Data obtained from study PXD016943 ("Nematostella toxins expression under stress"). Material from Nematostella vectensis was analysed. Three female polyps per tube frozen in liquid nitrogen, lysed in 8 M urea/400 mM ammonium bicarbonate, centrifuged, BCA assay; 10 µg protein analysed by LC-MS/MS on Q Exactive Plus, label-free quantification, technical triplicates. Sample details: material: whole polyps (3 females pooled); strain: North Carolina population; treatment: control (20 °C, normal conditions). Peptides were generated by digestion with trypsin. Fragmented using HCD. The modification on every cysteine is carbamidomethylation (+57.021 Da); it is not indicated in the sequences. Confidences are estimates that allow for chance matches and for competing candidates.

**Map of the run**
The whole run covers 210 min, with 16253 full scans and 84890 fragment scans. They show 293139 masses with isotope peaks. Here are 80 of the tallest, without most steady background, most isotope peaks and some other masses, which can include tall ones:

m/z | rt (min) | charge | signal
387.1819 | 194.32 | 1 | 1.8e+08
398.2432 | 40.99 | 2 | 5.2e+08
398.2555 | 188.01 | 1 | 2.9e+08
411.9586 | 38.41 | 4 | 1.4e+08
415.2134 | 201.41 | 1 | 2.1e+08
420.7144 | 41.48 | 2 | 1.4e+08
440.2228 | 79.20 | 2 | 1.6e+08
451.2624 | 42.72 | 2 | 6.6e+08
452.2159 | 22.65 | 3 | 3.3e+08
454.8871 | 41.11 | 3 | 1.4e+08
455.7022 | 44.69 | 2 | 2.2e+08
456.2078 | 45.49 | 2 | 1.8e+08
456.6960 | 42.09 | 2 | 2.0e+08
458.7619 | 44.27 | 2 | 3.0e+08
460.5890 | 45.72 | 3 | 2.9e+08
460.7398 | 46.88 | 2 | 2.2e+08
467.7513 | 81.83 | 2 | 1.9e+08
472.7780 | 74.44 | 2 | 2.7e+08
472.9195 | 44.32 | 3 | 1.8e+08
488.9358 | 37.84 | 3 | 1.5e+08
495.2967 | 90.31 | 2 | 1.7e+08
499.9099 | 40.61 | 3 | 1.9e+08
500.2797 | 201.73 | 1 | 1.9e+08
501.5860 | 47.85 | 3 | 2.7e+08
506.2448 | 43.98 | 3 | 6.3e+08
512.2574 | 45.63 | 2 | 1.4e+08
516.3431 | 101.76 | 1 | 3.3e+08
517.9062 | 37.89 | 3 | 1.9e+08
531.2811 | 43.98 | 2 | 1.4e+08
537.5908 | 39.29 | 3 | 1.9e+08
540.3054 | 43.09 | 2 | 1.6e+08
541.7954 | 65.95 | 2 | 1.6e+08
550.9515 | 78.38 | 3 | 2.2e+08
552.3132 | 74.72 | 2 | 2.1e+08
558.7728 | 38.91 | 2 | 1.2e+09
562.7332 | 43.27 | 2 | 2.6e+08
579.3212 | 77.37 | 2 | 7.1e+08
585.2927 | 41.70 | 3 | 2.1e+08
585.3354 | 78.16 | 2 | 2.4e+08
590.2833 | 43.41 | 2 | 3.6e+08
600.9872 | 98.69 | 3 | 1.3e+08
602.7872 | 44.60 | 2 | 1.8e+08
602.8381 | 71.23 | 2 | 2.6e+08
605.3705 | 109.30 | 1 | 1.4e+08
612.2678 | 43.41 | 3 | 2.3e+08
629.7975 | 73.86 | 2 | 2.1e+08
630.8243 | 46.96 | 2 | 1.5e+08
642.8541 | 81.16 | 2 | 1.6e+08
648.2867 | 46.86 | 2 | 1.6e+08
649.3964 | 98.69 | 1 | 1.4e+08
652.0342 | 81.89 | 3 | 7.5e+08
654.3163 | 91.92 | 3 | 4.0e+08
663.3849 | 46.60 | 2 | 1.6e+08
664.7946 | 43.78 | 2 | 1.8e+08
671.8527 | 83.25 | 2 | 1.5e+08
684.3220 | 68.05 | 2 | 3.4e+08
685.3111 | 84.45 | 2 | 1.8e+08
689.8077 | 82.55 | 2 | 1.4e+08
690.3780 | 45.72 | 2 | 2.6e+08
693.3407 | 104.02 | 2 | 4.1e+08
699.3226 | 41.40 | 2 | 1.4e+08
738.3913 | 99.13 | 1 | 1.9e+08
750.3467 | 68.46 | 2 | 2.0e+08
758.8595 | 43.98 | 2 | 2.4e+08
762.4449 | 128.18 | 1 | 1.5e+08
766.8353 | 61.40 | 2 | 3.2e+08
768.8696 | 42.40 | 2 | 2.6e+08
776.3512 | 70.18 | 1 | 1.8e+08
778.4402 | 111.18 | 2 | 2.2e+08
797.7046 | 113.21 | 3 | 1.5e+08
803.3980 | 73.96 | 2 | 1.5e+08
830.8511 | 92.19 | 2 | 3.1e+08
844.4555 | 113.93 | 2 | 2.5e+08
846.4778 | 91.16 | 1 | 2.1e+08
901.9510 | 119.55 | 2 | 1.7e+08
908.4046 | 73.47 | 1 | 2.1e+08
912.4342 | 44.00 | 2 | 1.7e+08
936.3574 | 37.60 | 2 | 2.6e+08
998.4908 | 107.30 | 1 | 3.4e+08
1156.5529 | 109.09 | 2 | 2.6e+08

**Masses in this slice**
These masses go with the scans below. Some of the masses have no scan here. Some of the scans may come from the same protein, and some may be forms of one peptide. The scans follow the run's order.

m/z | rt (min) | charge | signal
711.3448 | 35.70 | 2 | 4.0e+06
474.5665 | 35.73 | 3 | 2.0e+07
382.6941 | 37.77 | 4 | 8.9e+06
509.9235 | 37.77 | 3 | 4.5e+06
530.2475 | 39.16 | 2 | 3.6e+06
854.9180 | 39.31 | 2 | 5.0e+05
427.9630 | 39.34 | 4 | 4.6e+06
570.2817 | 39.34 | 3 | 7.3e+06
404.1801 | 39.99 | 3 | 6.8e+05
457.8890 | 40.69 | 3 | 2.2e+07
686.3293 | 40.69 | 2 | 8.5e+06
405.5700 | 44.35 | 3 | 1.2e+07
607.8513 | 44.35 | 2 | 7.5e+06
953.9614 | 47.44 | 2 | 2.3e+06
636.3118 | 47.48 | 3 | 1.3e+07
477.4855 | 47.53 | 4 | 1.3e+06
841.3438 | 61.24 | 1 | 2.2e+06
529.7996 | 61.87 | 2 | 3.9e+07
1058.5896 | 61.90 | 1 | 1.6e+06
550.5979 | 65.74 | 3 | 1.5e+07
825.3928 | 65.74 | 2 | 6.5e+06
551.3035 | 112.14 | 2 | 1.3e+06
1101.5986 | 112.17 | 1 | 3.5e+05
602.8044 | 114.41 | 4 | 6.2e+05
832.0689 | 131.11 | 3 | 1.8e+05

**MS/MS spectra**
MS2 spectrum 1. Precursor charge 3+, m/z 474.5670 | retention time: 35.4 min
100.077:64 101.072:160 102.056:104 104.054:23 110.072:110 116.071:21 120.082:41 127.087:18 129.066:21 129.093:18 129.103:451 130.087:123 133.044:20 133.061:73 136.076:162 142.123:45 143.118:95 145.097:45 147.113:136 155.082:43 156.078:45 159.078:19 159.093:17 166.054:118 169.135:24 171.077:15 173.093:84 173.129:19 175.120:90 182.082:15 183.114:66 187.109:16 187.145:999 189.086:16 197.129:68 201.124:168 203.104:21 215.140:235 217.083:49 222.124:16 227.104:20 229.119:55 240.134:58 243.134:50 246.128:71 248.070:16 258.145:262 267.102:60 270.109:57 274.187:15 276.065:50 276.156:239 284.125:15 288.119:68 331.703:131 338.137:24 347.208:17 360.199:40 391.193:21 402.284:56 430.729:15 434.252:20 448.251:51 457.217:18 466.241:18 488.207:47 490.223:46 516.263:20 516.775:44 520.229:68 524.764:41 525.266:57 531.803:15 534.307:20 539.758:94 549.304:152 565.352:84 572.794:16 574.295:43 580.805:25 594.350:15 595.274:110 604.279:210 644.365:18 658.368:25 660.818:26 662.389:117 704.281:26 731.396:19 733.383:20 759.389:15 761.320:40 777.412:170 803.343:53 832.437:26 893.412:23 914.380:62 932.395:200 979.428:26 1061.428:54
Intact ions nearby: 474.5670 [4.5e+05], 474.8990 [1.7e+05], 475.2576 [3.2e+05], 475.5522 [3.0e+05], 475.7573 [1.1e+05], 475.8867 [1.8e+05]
Fragment annotation: 147.113 [y1], 276.156 [y2], 979.428 [y8], 490.223 [y8²⁺], 539.758 [y9²⁺], 604.279 [y10²⁺], 660.818 [y11²⁺], 215.140 [b2], 516.263 [b9²⁺], 129.103 [y1-H2O], 130.087 [y1-NH3], 258.145 [y2-H2O], 595.274 [y10-H2O²⁺], 197.129 [b2-H2O], 187.145 [a2], 102.056 [immonium E]
Peptide call: TLEVTDRESDEK
How sure: firm
Could also be: -
Source protein: Tropomyosin (NEMVEDRAFT_v1g210012, A7SC63)

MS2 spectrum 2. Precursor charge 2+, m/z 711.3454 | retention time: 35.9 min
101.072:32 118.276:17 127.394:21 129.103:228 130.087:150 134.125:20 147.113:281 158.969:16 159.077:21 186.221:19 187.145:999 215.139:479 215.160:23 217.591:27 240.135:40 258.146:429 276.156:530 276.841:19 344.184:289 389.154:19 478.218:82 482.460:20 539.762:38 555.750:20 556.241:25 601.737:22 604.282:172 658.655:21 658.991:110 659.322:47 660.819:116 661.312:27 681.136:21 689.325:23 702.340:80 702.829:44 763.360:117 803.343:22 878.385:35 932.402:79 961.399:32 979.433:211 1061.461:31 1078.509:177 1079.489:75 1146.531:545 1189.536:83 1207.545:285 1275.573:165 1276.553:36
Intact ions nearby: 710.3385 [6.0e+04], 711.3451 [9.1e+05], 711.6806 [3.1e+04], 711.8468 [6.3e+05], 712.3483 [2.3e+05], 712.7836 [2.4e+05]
Same neutral mass as scan 1, at another charge. Recurring here: scan 1's b2, y1, y2, y8, y9²⁺, y10²⁺ and y11²⁺.
Fragment annotation: 147.113 [y1], 276.156 [y2], 478.218 [y4], 763.360 [y6], 878.385 [y7], 979.433 [y8], 1078.509 [y9], 539.762 [y9²⁺], 1207.545 [y10], 604.282 [y10²⁺], 660.819 [y11²⁺], 215.139 [b2], 344.184 [b3], 659.322 [b6], 1146.531 [b10], 1275.573 [b11], 129.103 [y1-H2O], 130.087 [y1-NH3], 258.146 [y2-H2O], 1189.536 [y10-H2O], 187.145 [a2], 702.340 [precursor-H2O²⁺], 702.829 [precursor-NH3²⁺]
Peptide call: TLEVTDRESDEK
How sure: firm
Could also be: -
Source protein: Tropomyosin (NEMVEDRAFT_v1g210012, A7SC63)

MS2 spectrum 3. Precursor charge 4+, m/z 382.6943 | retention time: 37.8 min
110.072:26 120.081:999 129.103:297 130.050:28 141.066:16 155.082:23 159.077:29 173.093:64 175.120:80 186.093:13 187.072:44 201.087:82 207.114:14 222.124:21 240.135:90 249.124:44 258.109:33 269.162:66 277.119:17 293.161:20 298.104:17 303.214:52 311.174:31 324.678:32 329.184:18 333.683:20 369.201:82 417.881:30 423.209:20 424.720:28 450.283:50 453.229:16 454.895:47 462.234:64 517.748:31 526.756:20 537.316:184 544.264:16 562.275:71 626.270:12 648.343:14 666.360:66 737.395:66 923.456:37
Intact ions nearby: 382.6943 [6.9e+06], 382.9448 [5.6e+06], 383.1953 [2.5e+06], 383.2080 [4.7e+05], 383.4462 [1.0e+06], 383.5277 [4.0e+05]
Fragment annotation: 175.120 [y1], 303.214 [y2], 450.283 [y3], 537.316 [y4], 269.162 [y4²⁺], 666.360 [y5], 333.683 [y5²⁺], 737.395 [y6], 369.201 [y6²⁺], 923.456 [y8], 462.234 [y8²⁺], 526.756 [y9²⁺], 562.275 [y10²⁺], 417.881 [y11³⁺], 277.119 [b2], 648.343 [y5-H2O], 324.678 [y5-H2O²⁺], 424.720 [y7-H2O²⁺], 453.229 [y8-H2O²⁺], 517.748 [y9-H2O²⁺], 249.124 [a2], 159.077 [internal EG-CO], 173.093 [internal AE-CO], 187.072 [internal EG], 201.087 [internal AE], 258.109 [internal AEG], 311.174 [internal EKA-H2O], 329.184 [internal EKA], 120.081 [immonium F]
Peptide call: FEKAEGEAESFKR
How sure: firm
Could also be: -
Source protein: Tropomyosin (NEMVEDRAFT_v1g210012, A7SC63)

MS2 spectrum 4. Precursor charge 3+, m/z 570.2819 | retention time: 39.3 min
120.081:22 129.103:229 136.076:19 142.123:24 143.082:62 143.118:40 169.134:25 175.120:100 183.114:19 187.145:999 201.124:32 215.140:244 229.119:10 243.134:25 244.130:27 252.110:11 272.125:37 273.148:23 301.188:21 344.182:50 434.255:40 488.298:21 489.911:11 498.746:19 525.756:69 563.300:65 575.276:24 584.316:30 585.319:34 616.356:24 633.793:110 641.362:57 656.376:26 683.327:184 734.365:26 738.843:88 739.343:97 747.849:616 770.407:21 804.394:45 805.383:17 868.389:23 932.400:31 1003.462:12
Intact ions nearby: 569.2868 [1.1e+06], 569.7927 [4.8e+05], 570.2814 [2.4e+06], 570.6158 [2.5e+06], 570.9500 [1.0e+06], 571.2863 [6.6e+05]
Against scan 1, this peptide measures about 287.14 Da heavier. Shared peaks include that scan's b2. Shifted by that mass, divided by the ion's charge: that scan's y1 to 434.255 (y3 here), y2 to 563.300 (y4 here), y8²⁺ to 633.793 (y10²⁺ here), y9²⁺ to 683.327 (y11²⁺ here), y10²⁺ to 747.849 (y12²⁺ here).
Fragment annotation: 175.120 [y1], 434.255 [y3], 563.300 [y4], 525.756 [y8²⁺], 633.793 [y10²⁺], 683.327 [y11²⁺], 747.849 [y12²⁺], 804.394 [y13²⁺], 215.140 [b2], 344.182 [b3], 273.148 [y4-H2O²⁺], 738.843 [y12-H2O²⁺], 187.145 [a2], 183.114 [internal VT-H2O], 201.124 [internal VT], 229.119 [internal EV], 243.134 [internal LE], 739.343 [y12-H2O²⁺ iso1]
Peptide call: TLEVTDRESDEKMR
How sure: firm
Could also be: -
Source protein: Tropomyosin (NEMVEDRAFT_v1g210012, A7SC63)

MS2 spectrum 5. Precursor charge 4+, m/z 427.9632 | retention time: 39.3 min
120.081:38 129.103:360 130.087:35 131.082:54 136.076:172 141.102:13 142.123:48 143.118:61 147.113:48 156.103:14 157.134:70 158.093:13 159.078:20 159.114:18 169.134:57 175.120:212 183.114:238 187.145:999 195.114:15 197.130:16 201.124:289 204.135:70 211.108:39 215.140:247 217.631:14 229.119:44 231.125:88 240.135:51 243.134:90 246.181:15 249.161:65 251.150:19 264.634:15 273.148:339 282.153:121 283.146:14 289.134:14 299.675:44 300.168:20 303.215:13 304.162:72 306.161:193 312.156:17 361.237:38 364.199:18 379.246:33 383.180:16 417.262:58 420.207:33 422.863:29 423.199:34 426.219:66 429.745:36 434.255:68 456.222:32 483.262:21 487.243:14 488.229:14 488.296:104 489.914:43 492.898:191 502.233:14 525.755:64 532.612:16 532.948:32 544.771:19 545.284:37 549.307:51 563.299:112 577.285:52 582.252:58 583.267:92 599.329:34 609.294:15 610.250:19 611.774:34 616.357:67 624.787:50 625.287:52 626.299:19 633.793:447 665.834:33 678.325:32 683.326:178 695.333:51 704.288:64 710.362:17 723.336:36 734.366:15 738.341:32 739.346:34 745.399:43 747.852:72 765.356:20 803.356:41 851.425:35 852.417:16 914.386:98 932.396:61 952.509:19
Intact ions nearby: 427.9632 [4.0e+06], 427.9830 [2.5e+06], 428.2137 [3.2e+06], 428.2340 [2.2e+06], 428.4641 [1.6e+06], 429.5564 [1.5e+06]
Same neutral mass as scan 4, in a different charge state and at about the same time. Recurring here: scan 4's b2, y1, y3, y4, y8²⁺, y10²⁺, y11²⁺ and y12²⁺.
Fragment annotation: 175.120 [y1], 306.161 [y2], 434.255 [y3], 217.631 [y3²⁺], 563.299 [y4], 282.153 [y4²⁺], 678.325 [y5], 765.356 [y6], 383.180 [y6²⁺], 525.755 [y8²⁺], 583.267 [y9²⁺], 633.793 [y10²⁺], 422.863 [y10³⁺], 683.326 [y11²⁺], 747.852 [y12²⁺], 215.140 [b2], 158.093 [y1-NH3], 289.134 [y2-NH3], 545.284 [y4-H2O], 273.148 [y4-H2O²⁺], 624.787 [y10-H2O²⁺], 625.287 [y10-NH3²⁺], 197.130 [b2-H2O], 187.145 [a2], 183.114 [internal VT-H2O], 201.124 [internal VT], 211.108 [internal EV-H2O], 229.119 [internal EV], 243.134 [internal LE], 423.199 [y10³⁺ iso1]
Peptide call: TLEVTDRESDEKMR
How sure: firm
Could also be: -
Source protein: Tropomyosin (NEMVEDRAFT_v1g210012, A7SC63)

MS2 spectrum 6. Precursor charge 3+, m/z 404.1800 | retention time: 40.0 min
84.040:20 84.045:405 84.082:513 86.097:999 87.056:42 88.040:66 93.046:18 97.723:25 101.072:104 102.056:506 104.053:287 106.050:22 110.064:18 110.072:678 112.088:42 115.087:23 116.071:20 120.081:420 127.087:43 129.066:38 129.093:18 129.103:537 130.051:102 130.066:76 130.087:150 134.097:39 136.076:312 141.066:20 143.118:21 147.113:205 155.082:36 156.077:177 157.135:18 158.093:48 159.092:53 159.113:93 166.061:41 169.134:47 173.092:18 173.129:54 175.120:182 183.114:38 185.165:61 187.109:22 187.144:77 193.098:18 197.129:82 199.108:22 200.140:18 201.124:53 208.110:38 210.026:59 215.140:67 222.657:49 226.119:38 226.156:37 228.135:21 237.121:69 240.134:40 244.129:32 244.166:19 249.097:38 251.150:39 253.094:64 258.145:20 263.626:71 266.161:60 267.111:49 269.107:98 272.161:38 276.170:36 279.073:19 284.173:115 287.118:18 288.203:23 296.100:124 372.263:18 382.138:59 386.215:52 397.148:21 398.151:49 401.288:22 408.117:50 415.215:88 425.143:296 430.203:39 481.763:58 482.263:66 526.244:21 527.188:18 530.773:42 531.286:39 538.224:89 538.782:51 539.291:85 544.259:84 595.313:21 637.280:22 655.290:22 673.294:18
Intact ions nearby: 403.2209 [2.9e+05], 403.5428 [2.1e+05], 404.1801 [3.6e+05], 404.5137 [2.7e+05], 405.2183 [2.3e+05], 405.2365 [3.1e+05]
Fragment annotation: 147.113 [y1], 284.173 [y2], 415.215 [y3], 208.110 [y3²⁺], 544.259 [y4], 673.294 [y5], 296.100 [b2], 425.143 [b3], 538.224 [b4], 129.103 [y1-H2O], 130.087 [y1-NH3], 266.161 [y2-H2O], 526.244 [y4-H2O], 263.626 [y4-H2O²⁺], 655.290 [y5-H2O], 397.148 [a3], 398.151 [internal EMH], 84.045 [immonium E-H2O], 84.082 [immonium K-NH3], 86.097 [immonium L/I], 88.040 [immonium D], 102.056 [immonium E], 104.053 [immonium M], 110.072 [immonium H]
Peptide call: [Carbamyl]-DHELEEMHK
How sure: fair
Could also be: -
Source protein: Tropomyosin (NEMVEDRAFT_v1g210012, A7SC63), if the peptide is right

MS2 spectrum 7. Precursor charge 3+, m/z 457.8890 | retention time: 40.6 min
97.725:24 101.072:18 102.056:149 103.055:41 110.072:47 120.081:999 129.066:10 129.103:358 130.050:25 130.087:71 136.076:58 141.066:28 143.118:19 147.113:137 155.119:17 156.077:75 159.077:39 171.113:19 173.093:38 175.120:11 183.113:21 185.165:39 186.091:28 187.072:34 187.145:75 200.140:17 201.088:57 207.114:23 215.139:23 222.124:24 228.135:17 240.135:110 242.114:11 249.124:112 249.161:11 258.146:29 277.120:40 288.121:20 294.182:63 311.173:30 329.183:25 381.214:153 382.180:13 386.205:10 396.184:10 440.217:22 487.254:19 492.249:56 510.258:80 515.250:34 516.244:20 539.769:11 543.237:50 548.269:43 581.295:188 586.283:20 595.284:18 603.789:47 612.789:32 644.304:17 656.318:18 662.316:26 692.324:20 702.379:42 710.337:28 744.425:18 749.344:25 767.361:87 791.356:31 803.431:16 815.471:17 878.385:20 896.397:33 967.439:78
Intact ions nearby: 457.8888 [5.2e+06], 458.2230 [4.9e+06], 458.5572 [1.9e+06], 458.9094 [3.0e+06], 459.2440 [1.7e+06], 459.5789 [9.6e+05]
Against scan 3, the neutral mass is about 156.10 Da lighter. Recurring here: that scan's b2. Moved by the same mass: that scan's y2 to 147.113 (y1 here), y3 to 294.182 (y2 here), y4 to 381.214 (y3 here), y5 to 510.258 (y4 here), y6 to 581.295 (y5 here).
Fragment annotation: 147.113 [y1], 294.182 [y2], 381.214 [y3], 510.258 [y4], 581.295 [y5], 710.337 [y6], 767.361 [y7], 896.397 [y8], 967.439 [y9], 548.269 [y10²⁺], 612.789 [y11²⁺], 277.120 [b2], 662.316 [b6], 791.356 [b7], 396.184 [b7²⁺], 129.103 [y1-H2O], 130.087 [y1-NH3], 492.249 [y4-H2O], 692.324 [y6-H2O], 749.344 [y7-H2O], 878.385 [y8-H2O], 603.789 [y11-H2O²⁺], 644.304 [b6-H2O], 249.124 [a2], 159.077 [internal EG-CO], 173.093 [internal AE-CO], 187.072 [internal EG], 200.140 [internal KA], 201.088 [internal AE], 240.135 [internal EK-H2O], 258.146 [internal EK], 288.121 [internal AES], 311.173 [internal EKA-H2O], 329.183 [internal EKA], 386.205 [internal KAEG], 102.056 [immonium E], 120.081 [immonium F]
Peptide call: FEKAEGEAESFK
How sure: firm
Could also be: -
Source protein: Tropomyosin (NEMVEDRAFT_v1g210012, A7SC63)

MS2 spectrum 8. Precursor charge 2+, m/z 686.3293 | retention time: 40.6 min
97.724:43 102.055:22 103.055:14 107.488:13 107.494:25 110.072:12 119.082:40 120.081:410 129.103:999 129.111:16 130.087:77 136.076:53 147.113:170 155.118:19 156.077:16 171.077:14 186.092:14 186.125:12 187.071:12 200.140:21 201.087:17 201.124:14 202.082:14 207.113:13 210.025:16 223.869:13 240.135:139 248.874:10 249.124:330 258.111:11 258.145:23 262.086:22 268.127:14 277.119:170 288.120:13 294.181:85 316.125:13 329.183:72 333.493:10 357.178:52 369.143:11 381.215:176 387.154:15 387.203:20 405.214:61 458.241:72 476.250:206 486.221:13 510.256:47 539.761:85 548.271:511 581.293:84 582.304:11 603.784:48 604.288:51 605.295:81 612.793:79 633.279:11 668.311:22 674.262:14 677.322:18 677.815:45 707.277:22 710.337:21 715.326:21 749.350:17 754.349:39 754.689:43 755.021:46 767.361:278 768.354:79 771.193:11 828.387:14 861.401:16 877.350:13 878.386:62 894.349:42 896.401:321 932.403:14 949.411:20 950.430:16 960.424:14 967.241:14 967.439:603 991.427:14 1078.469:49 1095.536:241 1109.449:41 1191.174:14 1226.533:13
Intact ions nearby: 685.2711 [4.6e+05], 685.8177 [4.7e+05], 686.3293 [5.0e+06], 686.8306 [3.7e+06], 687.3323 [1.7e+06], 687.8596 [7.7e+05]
The same neutral mass as scan 7, in a different charge state and at about the same time. The peaks in common include that scan's y4, y5, y6, y7, y8, y9, y10²⁺ and y11²⁺.
Fragment annotation: 147.113 [y1], 294.181 [y2], 381.215 [y3], 510.256 [y4], 581.293 [y5], 710.337 [y6], 767.361 [y7], 896.401 [y8], 967.439 [y9], 1095.536 [y10], 548.271 [y10²⁺], 612.793 [y11²⁺], 277.119 [b2], 405.214 [b3], 476.250 [b4], 605.295 [b5], 991.427 [b9], 1078.469 [b10], 129.103 [y1-H2O], 130.087 [y1-NH3], 749.350 [y7-H2O], 878.386 [y8-H2O], 539.761 [y10-NH3²⁺], 603.784 [y11-H2O²⁺], 387.203 [b3-H2O], 458.241 [b4-H2O], 249.124 [a2], 677.322 [precursor-H2O²⁺], 677.815 [precursor-NH3²⁺], 187.071 [internal EG], 200.140 [internal KA], 201.087 [internal AE], 240.135 [internal EK-H2O], 258.111 [internal AEG], 258.145 [internal EK], 288.120 [internal AES], 329.183 [internal EKA], 387.154 [internal AEGE], 102.055 [immonium E], 120.081 [immonium F], 604.288 [y11-H2O²⁺ iso1]
Peptide call: FEKAEGEAESFK
How sure: firm
Could also be: -
Source protein: Tropomyosin (NEMVEDRAFT_v1g210012, A7SC63)

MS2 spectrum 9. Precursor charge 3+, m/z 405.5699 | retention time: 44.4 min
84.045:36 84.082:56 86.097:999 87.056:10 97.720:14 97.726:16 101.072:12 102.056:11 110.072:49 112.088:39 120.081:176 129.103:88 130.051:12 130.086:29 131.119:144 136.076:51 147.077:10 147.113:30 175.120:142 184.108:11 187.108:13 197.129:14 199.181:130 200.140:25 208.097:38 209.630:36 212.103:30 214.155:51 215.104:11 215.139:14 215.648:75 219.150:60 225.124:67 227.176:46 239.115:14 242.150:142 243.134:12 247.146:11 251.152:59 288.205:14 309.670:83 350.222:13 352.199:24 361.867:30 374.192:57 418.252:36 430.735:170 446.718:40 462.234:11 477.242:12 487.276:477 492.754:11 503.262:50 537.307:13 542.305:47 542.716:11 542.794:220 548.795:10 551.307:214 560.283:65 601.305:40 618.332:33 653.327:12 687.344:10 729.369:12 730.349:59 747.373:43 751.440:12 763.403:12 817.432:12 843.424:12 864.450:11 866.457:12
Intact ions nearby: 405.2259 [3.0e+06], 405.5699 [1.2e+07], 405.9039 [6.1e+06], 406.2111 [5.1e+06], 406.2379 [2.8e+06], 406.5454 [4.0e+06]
Fragment annotation: 175.120 [y1], 418.252 [y3], 209.630 [y3²⁺], 618.332 [y5], 309.670 [y5²⁺], 747.373 [y6], 374.192 [y6²⁺], 430.735 [y7²⁺], 487.276 [y8²⁺], 551.307 [y9²⁺], 242.150 [b2], 601.305 [y5-NH3], 729.369 [y6-H2O], 730.349 [y6-NH3], 542.305 [y9-H2O²⁺], 542.794 [y9-NH3²⁺], 225.124 [b2-NH3], 866.457 [b8-H2O], 214.155 [a2], 199.181 [internal LI-CO], 215.139 [internal IE-CO], 227.176 [internal LI], 243.134 [internal IE], 84.045 [immonium E-H2O], 86.097 [immonium L/I], 101.072 [immonium Q], 102.056 [immonium E], 112.088 [immonium R-NH3]
Peptide call: IQLIEAESRR
How sure: firm
Could also be: -
Source protein: Tropomyosin (NEMVEDRAFT_v1g210012, A7SC63)

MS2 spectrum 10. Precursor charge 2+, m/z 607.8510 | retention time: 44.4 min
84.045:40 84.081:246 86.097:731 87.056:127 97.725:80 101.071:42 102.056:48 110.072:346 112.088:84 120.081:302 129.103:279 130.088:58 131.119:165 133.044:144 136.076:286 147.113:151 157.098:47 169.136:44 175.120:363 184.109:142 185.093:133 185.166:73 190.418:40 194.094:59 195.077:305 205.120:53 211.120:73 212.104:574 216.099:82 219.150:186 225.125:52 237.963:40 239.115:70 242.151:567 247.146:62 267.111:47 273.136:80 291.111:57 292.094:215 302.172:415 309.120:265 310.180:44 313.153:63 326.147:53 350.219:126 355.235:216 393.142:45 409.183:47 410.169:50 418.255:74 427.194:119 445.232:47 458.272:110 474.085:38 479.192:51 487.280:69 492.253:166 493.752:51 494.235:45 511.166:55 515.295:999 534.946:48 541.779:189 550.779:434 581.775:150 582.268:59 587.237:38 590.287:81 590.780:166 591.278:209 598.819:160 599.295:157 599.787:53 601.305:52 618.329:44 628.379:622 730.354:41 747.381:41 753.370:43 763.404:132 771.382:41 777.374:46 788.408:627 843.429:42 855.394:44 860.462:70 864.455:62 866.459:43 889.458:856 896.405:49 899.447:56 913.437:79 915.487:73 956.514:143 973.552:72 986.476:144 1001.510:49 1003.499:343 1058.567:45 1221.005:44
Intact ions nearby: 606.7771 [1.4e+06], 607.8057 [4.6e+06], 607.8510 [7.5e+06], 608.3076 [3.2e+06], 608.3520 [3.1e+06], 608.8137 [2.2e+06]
Same neutral mass as scan 9, in a different charge state and at about the same time. The peaks in common include that scan's b2, y1, y3, y5, y6 and y8²⁺.
Fragment annotation: 175.120 [y1], 418.255 [y3], 618.329 [y5], 747.381 [y6], 860.462 [y7], 973.552 [y8], 487.280 [y8²⁺], 242.151 [b2], 355.235 [b3], 601.305 [y5-NH3], 730.354 [y6-NH3], 843.429 [y7-NH3], 956.514 [y8-NH3], 225.125 [b2-NH3], 866.459 [b8-H2O], 84.045 [immonium E-H2O], 86.097 [immonium L/I], 101.071 [immonium Q], 102.056 [immonium E], 112.088 [immonium R-NH3]
Peptide call: IQLIEAESRR
How sure: firm
Could also be: -
Source protein: Tropomyosin (NEMVEDRAFT_v1g210012, A7SC63)

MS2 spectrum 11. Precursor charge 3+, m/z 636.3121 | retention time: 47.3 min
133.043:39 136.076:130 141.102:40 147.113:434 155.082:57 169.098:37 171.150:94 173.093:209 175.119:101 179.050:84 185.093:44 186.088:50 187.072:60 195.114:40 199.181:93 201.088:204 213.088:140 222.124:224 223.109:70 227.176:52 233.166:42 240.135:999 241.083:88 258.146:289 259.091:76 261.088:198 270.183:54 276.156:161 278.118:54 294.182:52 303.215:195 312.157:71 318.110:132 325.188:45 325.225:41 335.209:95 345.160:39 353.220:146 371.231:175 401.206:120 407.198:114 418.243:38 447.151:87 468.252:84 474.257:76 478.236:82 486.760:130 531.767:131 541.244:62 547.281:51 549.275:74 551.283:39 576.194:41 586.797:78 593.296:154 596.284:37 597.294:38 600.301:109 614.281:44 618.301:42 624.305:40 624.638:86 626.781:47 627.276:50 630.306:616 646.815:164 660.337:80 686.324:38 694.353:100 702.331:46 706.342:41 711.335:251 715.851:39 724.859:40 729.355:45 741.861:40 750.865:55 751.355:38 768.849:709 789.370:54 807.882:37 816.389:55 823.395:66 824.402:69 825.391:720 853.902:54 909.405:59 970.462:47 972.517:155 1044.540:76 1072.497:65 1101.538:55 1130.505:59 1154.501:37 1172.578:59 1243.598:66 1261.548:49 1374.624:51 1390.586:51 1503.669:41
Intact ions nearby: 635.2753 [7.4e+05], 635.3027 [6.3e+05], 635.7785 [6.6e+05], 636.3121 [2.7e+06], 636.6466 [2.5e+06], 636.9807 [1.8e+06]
Fragment annotation: 147.113 [y1], 276.156 [y2], 407.198 [y3], 478.236 [y4], 549.275 [y5], 474.257 [y8²⁺], 531.767 [y9²⁺], 596.284 [y10²⁺], 646.815 [y11²⁺], 711.335 [y12²⁺], 768.849 [y13²⁺], 825.391 [y14²⁺], 593.296 [y15³⁺], 258.146 [b2], 371.231 [b3], 750.865 [b13²⁺], 816.389 [b14²⁺], 702.331 [y12-H2O²⁺], 240.135 [b2-H2O], 353.220 [b3-H2O], 468.252 [b4-H2O], 597.294 [b5-H2O], 614.281 [b10-H2O²⁺], 706.342 [b12-H2O²⁺], 741.861 [b13-H2O²⁺], 630.306 [precursor-H2O³⁺]
Peptide call: EKIDETEDRELAAMEK
How sure: firm
Could also be: -
Source protein: Tropomyosin (NEMVEDRAFT_v1g210012, A7SC63)

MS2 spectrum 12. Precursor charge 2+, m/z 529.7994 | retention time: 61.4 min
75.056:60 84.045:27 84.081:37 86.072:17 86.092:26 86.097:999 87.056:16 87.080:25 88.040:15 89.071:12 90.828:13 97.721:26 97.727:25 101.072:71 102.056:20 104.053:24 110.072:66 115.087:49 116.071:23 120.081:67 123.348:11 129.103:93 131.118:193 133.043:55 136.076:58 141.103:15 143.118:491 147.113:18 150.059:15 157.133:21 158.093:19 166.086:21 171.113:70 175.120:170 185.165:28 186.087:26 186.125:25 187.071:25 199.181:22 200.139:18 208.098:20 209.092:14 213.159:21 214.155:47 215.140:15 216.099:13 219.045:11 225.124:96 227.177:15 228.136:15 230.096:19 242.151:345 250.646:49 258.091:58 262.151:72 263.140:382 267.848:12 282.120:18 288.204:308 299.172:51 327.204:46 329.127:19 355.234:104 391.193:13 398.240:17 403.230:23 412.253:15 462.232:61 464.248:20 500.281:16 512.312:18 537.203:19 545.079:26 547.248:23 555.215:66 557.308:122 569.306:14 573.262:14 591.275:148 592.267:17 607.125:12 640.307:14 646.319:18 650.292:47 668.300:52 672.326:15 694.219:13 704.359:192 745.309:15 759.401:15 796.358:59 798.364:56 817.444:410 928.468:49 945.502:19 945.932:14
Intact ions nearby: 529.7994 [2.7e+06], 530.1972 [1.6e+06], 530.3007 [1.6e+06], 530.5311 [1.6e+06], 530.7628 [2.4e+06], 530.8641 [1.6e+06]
Against scan 10, this peptide measures about 156.10 Da lighter. Recurring here: that scan's b2, b3 and y1. Moved by the same mass: scan 10's y3 to 262.151 (y2 here), y5 to 462.232 (y4 here), y6 to 591.275 (y5 here), y7 to 704.359 (y6 here), y8 to 817.444 (y7 here).
Fragment annotation: 175.120 [y1], 262.151 [y2], 391.193 [y3], 462.232 [y4], 591.275 [y5], 704.359 [y6], 817.444 [y7], 945.502 [y8], 242.151 [b2], 355.234 [b3], 158.093 [y1-NH3], 573.262 [y5-H2O], 928.468 [y8-NH3], 464.248 [y8-H2O²⁺], 225.124 [b2-NH3], 214.155 [a2], 199.181 [internal LI-CO], 227.177 [internal LI], 84.045 [immonium E-H2O], 86.097 [immonium L/I], 101.072 [immonium Q], 102.056 [immonium E]
Peptide call: IQLIEAESR
How sure: firm
Could also be: -
Source protein: Tropomyosin (NEMVEDRAFT_v1g210012, A7SC63)

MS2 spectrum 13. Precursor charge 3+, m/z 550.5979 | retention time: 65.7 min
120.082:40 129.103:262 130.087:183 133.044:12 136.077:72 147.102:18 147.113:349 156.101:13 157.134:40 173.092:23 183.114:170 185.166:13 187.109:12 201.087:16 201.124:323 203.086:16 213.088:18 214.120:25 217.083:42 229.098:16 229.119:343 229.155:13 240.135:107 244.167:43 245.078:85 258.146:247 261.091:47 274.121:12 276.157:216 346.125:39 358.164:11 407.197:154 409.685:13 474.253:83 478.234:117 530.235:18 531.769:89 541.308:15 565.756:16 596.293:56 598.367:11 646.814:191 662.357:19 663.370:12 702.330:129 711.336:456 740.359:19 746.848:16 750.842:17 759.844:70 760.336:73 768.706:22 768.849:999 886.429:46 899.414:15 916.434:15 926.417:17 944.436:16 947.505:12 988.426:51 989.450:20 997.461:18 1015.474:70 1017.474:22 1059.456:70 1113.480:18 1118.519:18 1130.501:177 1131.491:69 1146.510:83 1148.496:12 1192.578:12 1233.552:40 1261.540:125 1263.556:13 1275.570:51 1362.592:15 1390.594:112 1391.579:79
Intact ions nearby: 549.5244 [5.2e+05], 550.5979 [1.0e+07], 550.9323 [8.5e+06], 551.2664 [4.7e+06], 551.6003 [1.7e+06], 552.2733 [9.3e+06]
Relative to scan 11, the neutral mass is about 257.14 Da lighter. The peaks in common include that scan's y3, y4, y8²⁺, y9²⁺, y10²⁺, y11²⁺, y12²⁺ and y13²⁺.
Fragment annotation: 147.113 [y1], 276.157 [y2], 407.197 [y3], 478.234 [y4], 662.357 [y6], 947.505 [y8], 474.253 [y8²⁺], 531.769 [y9²⁺], 596.293 [y10²⁺], 646.814 [y11²⁺], 711.336 [y12²⁺], 768.849 [y13²⁺], 229.119 [b2], 358.164 [b3], 988.426 [b8], 129.103 [y1-H2O], 130.087 [y1-NH3], 258.146 [y2-H2O], 702.330 [y12-H2O²⁺], 759.844 [y13-H2O²⁺], 760.336 [y13-NH3²⁺], 201.124 [a2], 203.086 [internal AM], 217.083 [internal DE-CO], 245.078 [internal DE], 261.091 [internal ME], 274.121 [internal AAM], 346.125 [internal DET]
Peptide call: IDETEDRELAAMEK
How sure: firm
Could also be: -
Source protein: Tropomyosin (NEMVEDRAFT_v1g210012, A7SC63)

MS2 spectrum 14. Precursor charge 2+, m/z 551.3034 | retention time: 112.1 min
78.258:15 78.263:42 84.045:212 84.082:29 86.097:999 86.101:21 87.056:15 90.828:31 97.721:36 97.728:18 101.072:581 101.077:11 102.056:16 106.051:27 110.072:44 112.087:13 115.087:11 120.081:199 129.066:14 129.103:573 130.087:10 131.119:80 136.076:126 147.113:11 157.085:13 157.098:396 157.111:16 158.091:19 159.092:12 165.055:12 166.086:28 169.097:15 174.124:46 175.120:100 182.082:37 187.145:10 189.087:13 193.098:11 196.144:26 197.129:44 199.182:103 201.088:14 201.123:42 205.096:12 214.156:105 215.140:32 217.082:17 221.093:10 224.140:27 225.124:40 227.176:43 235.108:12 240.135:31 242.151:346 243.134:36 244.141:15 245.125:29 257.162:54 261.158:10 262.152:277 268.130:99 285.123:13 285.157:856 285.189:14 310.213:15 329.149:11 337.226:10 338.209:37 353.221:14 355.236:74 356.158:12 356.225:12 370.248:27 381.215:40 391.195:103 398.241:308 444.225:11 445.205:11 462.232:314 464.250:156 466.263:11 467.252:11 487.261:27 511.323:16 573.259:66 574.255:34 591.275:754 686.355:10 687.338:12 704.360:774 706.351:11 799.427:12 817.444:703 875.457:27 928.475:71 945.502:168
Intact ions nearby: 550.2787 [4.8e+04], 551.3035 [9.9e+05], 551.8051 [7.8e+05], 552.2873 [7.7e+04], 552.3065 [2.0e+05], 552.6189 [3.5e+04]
Compared with scan 12, the neutral mass is about 43.01 Da heavier. The peaks in common include that scan's y1, y2, y3, y4, y5, y6, y7 and y8. Moved by the same mass: that scan's b2 to 285.157, b3 to 398.241.
Fragment annotation: 175.120 [y1], 262.152 [y2], 391.195 [y3], 462.232 [y4], 591.275 [y5], 704.360 [y6], 817.444 [y7], 945.502 [y8], 157.098 [b1], 285.157 [b2], 398.241 [b3], 511.323 [b4], 157.111 [y1-H2O], 158.091 [y1-NH3], 244.141 [y2-H2O], 245.125 [y2-NH3], 444.225 [y4-H2O], 445.205 [y4-NH3], 573.259 [y5-H2O], 686.355 [y6-H2O], 687.338 [y6-NH3], 799.427 [y7-H2O], 928.475 [y8-NH3], 464.250 [y8-H2O²⁺], 268.130 [b2-NH3], 381.215 [b3-NH3], 129.103 [a1], 257.162 [a2], 370.248 [a3], 189.087 [internal ES-CO], 199.182 [internal LI-CO], 201.088 [internal EA], 214.156 [internal QL-CO], 215.140 [internal IE-CO], 217.082 [internal ES], 225.124 [internal IE-H2O], 227.176 [internal LI], 242.151 [internal QL], 243.134 [internal IE], 355.236 [internal QLI], 84.045 [immonium E-H2O], 86.097 [immonium L/I], 101.072 [immonium Q], 102.056 [immonium E], 112.087 [immonium R-NH3]
Peptide call: [Carbamyl]-IQLIEAESR
How sure: good
Could also be: -
Source protein: Tropomyosin (NEMVEDRAFT_v1g210012, A7SC63)

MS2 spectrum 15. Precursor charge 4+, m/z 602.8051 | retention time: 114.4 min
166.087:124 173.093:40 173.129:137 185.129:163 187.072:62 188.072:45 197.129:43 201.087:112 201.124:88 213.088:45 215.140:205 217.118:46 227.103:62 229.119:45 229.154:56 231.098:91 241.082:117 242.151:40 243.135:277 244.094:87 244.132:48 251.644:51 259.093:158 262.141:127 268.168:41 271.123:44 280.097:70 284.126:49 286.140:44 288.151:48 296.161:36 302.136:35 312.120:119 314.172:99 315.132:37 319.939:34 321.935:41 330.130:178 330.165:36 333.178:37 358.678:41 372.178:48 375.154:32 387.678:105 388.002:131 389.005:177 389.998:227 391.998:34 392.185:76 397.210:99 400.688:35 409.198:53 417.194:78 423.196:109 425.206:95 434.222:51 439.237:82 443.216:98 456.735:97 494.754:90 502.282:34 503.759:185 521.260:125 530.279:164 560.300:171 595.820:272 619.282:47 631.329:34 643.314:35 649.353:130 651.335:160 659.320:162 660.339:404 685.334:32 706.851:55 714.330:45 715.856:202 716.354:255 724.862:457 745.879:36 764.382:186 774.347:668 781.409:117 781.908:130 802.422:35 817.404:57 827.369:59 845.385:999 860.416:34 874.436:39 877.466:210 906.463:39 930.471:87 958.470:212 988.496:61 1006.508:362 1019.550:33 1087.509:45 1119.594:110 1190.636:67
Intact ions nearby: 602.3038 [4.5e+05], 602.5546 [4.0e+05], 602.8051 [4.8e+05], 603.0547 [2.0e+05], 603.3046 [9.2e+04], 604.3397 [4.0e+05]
Fragment annotation: 262.141 [y2], 333.178 [y3], 434.222 [y4], 521.260 [y5], 649.353 [y6], 764.382 [y7], 877.466 [y8], 439.237 [y8²⁺], 1006.508 [y9], 503.759 [y9²⁺], 1119.594 [y10], 560.300 [y10²⁺], 1190.636 [y11], 595.820 [y11²⁺], 660.339 [y12²⁺], 724.862 [y13²⁺], 781.409 [y14²⁺], 874.436 [y16²⁺], 288.151 [b2], 417.194 [b3], 530.279 [b4], 659.320 [b5], 330.165 [b5²⁺], 774.347 [b6], 387.678 [b6²⁺], 845.385 [b7], 423.196 [b7²⁺], 958.470 [b8], 1087.509 [b9], 244.132 [y2-H2O], 988.496 [y9-H2O], 494.754 [y9-H2O²⁺], 651.335 [y12-H2O²⁺], 715.856 [y13-H2O²⁺], 716.354 [y13-NH3²⁺], 271.123 [b2-NH3], 827.369 [b7-H2O], 502.282 [a4], 631.329 [a5], 930.471 [a8], 173.093 [internal TA], 185.129 [internal AL], 187.072 [internal DA], 201.087 [internal EA], 201.124 [internal LD-CO], 215.140 [internal EL-CO], 229.119 [internal LD], 231.098 [internal EE-CO], 241.082 [internal EE-H2O], 243.135 [internal EL], 259.093 [internal EE], 296.161 [internal ALE-H2O], 312.120 [internal EEA-H2O], 314.172 [internal ALE], 330.130 [internal EEA], 372.178 [internal ELE], 375.154 [internal STAD], 443.216 [internal ALEE], 781.908 [y14²⁺ iso1]
Peptide call: MRELEDALEEAIELDKSTADK selected as M+2
How sure: firm
Could also be: -
Source protein: Tropomyosin (NEMVEDRAFT_v1g210012, A7SC63)

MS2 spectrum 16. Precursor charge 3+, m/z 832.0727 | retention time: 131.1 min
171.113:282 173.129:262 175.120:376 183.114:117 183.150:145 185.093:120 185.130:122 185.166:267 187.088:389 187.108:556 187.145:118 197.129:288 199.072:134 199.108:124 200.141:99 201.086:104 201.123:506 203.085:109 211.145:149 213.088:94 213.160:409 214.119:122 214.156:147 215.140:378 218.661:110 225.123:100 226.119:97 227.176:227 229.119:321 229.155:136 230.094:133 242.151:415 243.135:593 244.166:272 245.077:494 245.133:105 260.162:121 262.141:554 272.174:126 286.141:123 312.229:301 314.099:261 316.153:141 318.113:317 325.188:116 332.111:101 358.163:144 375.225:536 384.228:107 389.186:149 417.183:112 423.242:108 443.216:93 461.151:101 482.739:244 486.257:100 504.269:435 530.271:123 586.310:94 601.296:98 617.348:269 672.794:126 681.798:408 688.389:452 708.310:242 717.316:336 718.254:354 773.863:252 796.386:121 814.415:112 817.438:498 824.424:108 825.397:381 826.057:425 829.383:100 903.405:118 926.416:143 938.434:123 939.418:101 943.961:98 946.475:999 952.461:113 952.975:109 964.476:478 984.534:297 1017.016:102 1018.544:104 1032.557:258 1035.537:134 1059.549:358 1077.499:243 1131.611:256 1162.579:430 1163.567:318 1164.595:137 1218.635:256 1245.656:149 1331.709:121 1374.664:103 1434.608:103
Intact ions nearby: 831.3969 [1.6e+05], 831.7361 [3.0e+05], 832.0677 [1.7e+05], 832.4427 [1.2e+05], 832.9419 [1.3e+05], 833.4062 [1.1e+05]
Fragment annotation: 262.141 [y2], 375.225 [y3], 504.269 [y4], 617.348 [y5], 688.389 [y6], 817.438 [y7], 946.475 [y8], 1059.549 [y9], 1374.664 [y12], 952.461 [y16²⁺], 332.111 [b3], 461.151 [b4], 681.798 [b11²⁺], 717.316 [b12²⁺], 773.863 [b13²⁺], 938.434 [b16²⁺], 486.257 [y4-H2O], 943.961 [y16-NH3²⁺], 199.072 [b2-H2O], 314.099 [b3-H2O], 672.794 [b11-H2O²⁺], 708.310 [b12-H2O²⁺], 829.383 [b14-H2O²⁺], 825.397 [precursor-H2O³⁺], 358.163 [internal LED], 389.186 [internal EKM], 443.216 [internal ALEE]
Peptide call: ESDEKMRELEDALEEAIELDK selected as M+2
How sure: firm
Could also be: -
Source protein: Tropomyosin (NEMVEDRAFT_v1g210012, A7SC63)

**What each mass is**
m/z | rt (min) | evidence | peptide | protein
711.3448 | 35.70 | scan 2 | TLEVTDRESDEK | Tropomyosin (A7SC63)
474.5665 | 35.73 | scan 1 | TLEVTDRESDEK | Tropomyosin (A7SC63)
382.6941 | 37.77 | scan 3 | FEKAEGEAESFKR | Tropomyosin (A7SC63)
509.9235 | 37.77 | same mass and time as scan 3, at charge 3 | FEKAEGEAESFKR | Tropomyosin (A7SC63)
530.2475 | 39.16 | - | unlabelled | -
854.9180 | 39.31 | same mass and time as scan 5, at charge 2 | TLEVTDRESDEKMR | Tropomyosin (A7SC63)
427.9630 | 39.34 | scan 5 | TLEVTDRESDEKMR | Tropomyosin (A7SC63)
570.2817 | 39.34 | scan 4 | TLEVTDRESDEKMR | Tropomyosin (A7SC63)
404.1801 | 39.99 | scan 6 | [Carbamyl]-DHELEEMHK (uncertain) | Tropomyosin (A7SC63), if the peptide is right
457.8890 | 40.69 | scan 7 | FEKAEGEAESFK | Tropomyosin (A7SC63)
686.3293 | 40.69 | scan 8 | FEKAEGEAESFK | Tropomyosin (A7SC63)
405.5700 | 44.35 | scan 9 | IQLIEAESRR | Tropomyosin (A7SC63)
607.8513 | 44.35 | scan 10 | IQLIEAESRR | Tropomyosin (A7SC63)
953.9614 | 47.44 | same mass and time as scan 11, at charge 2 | EKIDETEDRELAAMEK | Tropomyosin (A7SC63)
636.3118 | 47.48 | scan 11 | EKIDETEDRELAAMEK | Tropomyosin (A7SC63)
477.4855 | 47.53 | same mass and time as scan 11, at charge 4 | EKIDETEDRELAAMEK | Tropomyosin (A7SC63)
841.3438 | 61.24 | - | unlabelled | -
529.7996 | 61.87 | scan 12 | IQLIEAESR | Tropomyosin (A7SC63)
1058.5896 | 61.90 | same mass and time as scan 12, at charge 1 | IQLIEAESR | Tropomyosin (A7SC63)
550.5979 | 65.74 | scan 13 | IDETEDRELAAMEK | Tropomyosin (A7SC63)
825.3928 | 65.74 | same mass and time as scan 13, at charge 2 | IDETEDRELAAMEK | Tropomyosin (A7SC63)
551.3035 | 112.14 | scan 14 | [Carbamyl]-IQLIEAESR | Tropomyosin (A7SC63)
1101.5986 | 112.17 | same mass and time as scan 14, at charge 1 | [Carbamyl]-IQLIEAESR | Tropomyosin (A7SC63)
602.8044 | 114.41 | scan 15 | MRELEDALEEAIELDKSTADK selected as M+2 | Tropomyosin (A7SC63)
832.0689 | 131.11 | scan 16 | ESDEKMRELEDALEEAIELDK selected as M+2 | Tropomyosin (A7SC63)

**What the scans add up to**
- Scans 1, 2, 3, 4, 5, 7, 8, 9, 10, 11, 12, 13, 14, 15 and 16: 10 peptides of Tropomyosin (NEMVEDRAFT_v1g210012, A7SC63). These scans cover residues 19-34, 42-54, 56-65 and 93-125 of its 281 residues. Scan 6 may belong here too.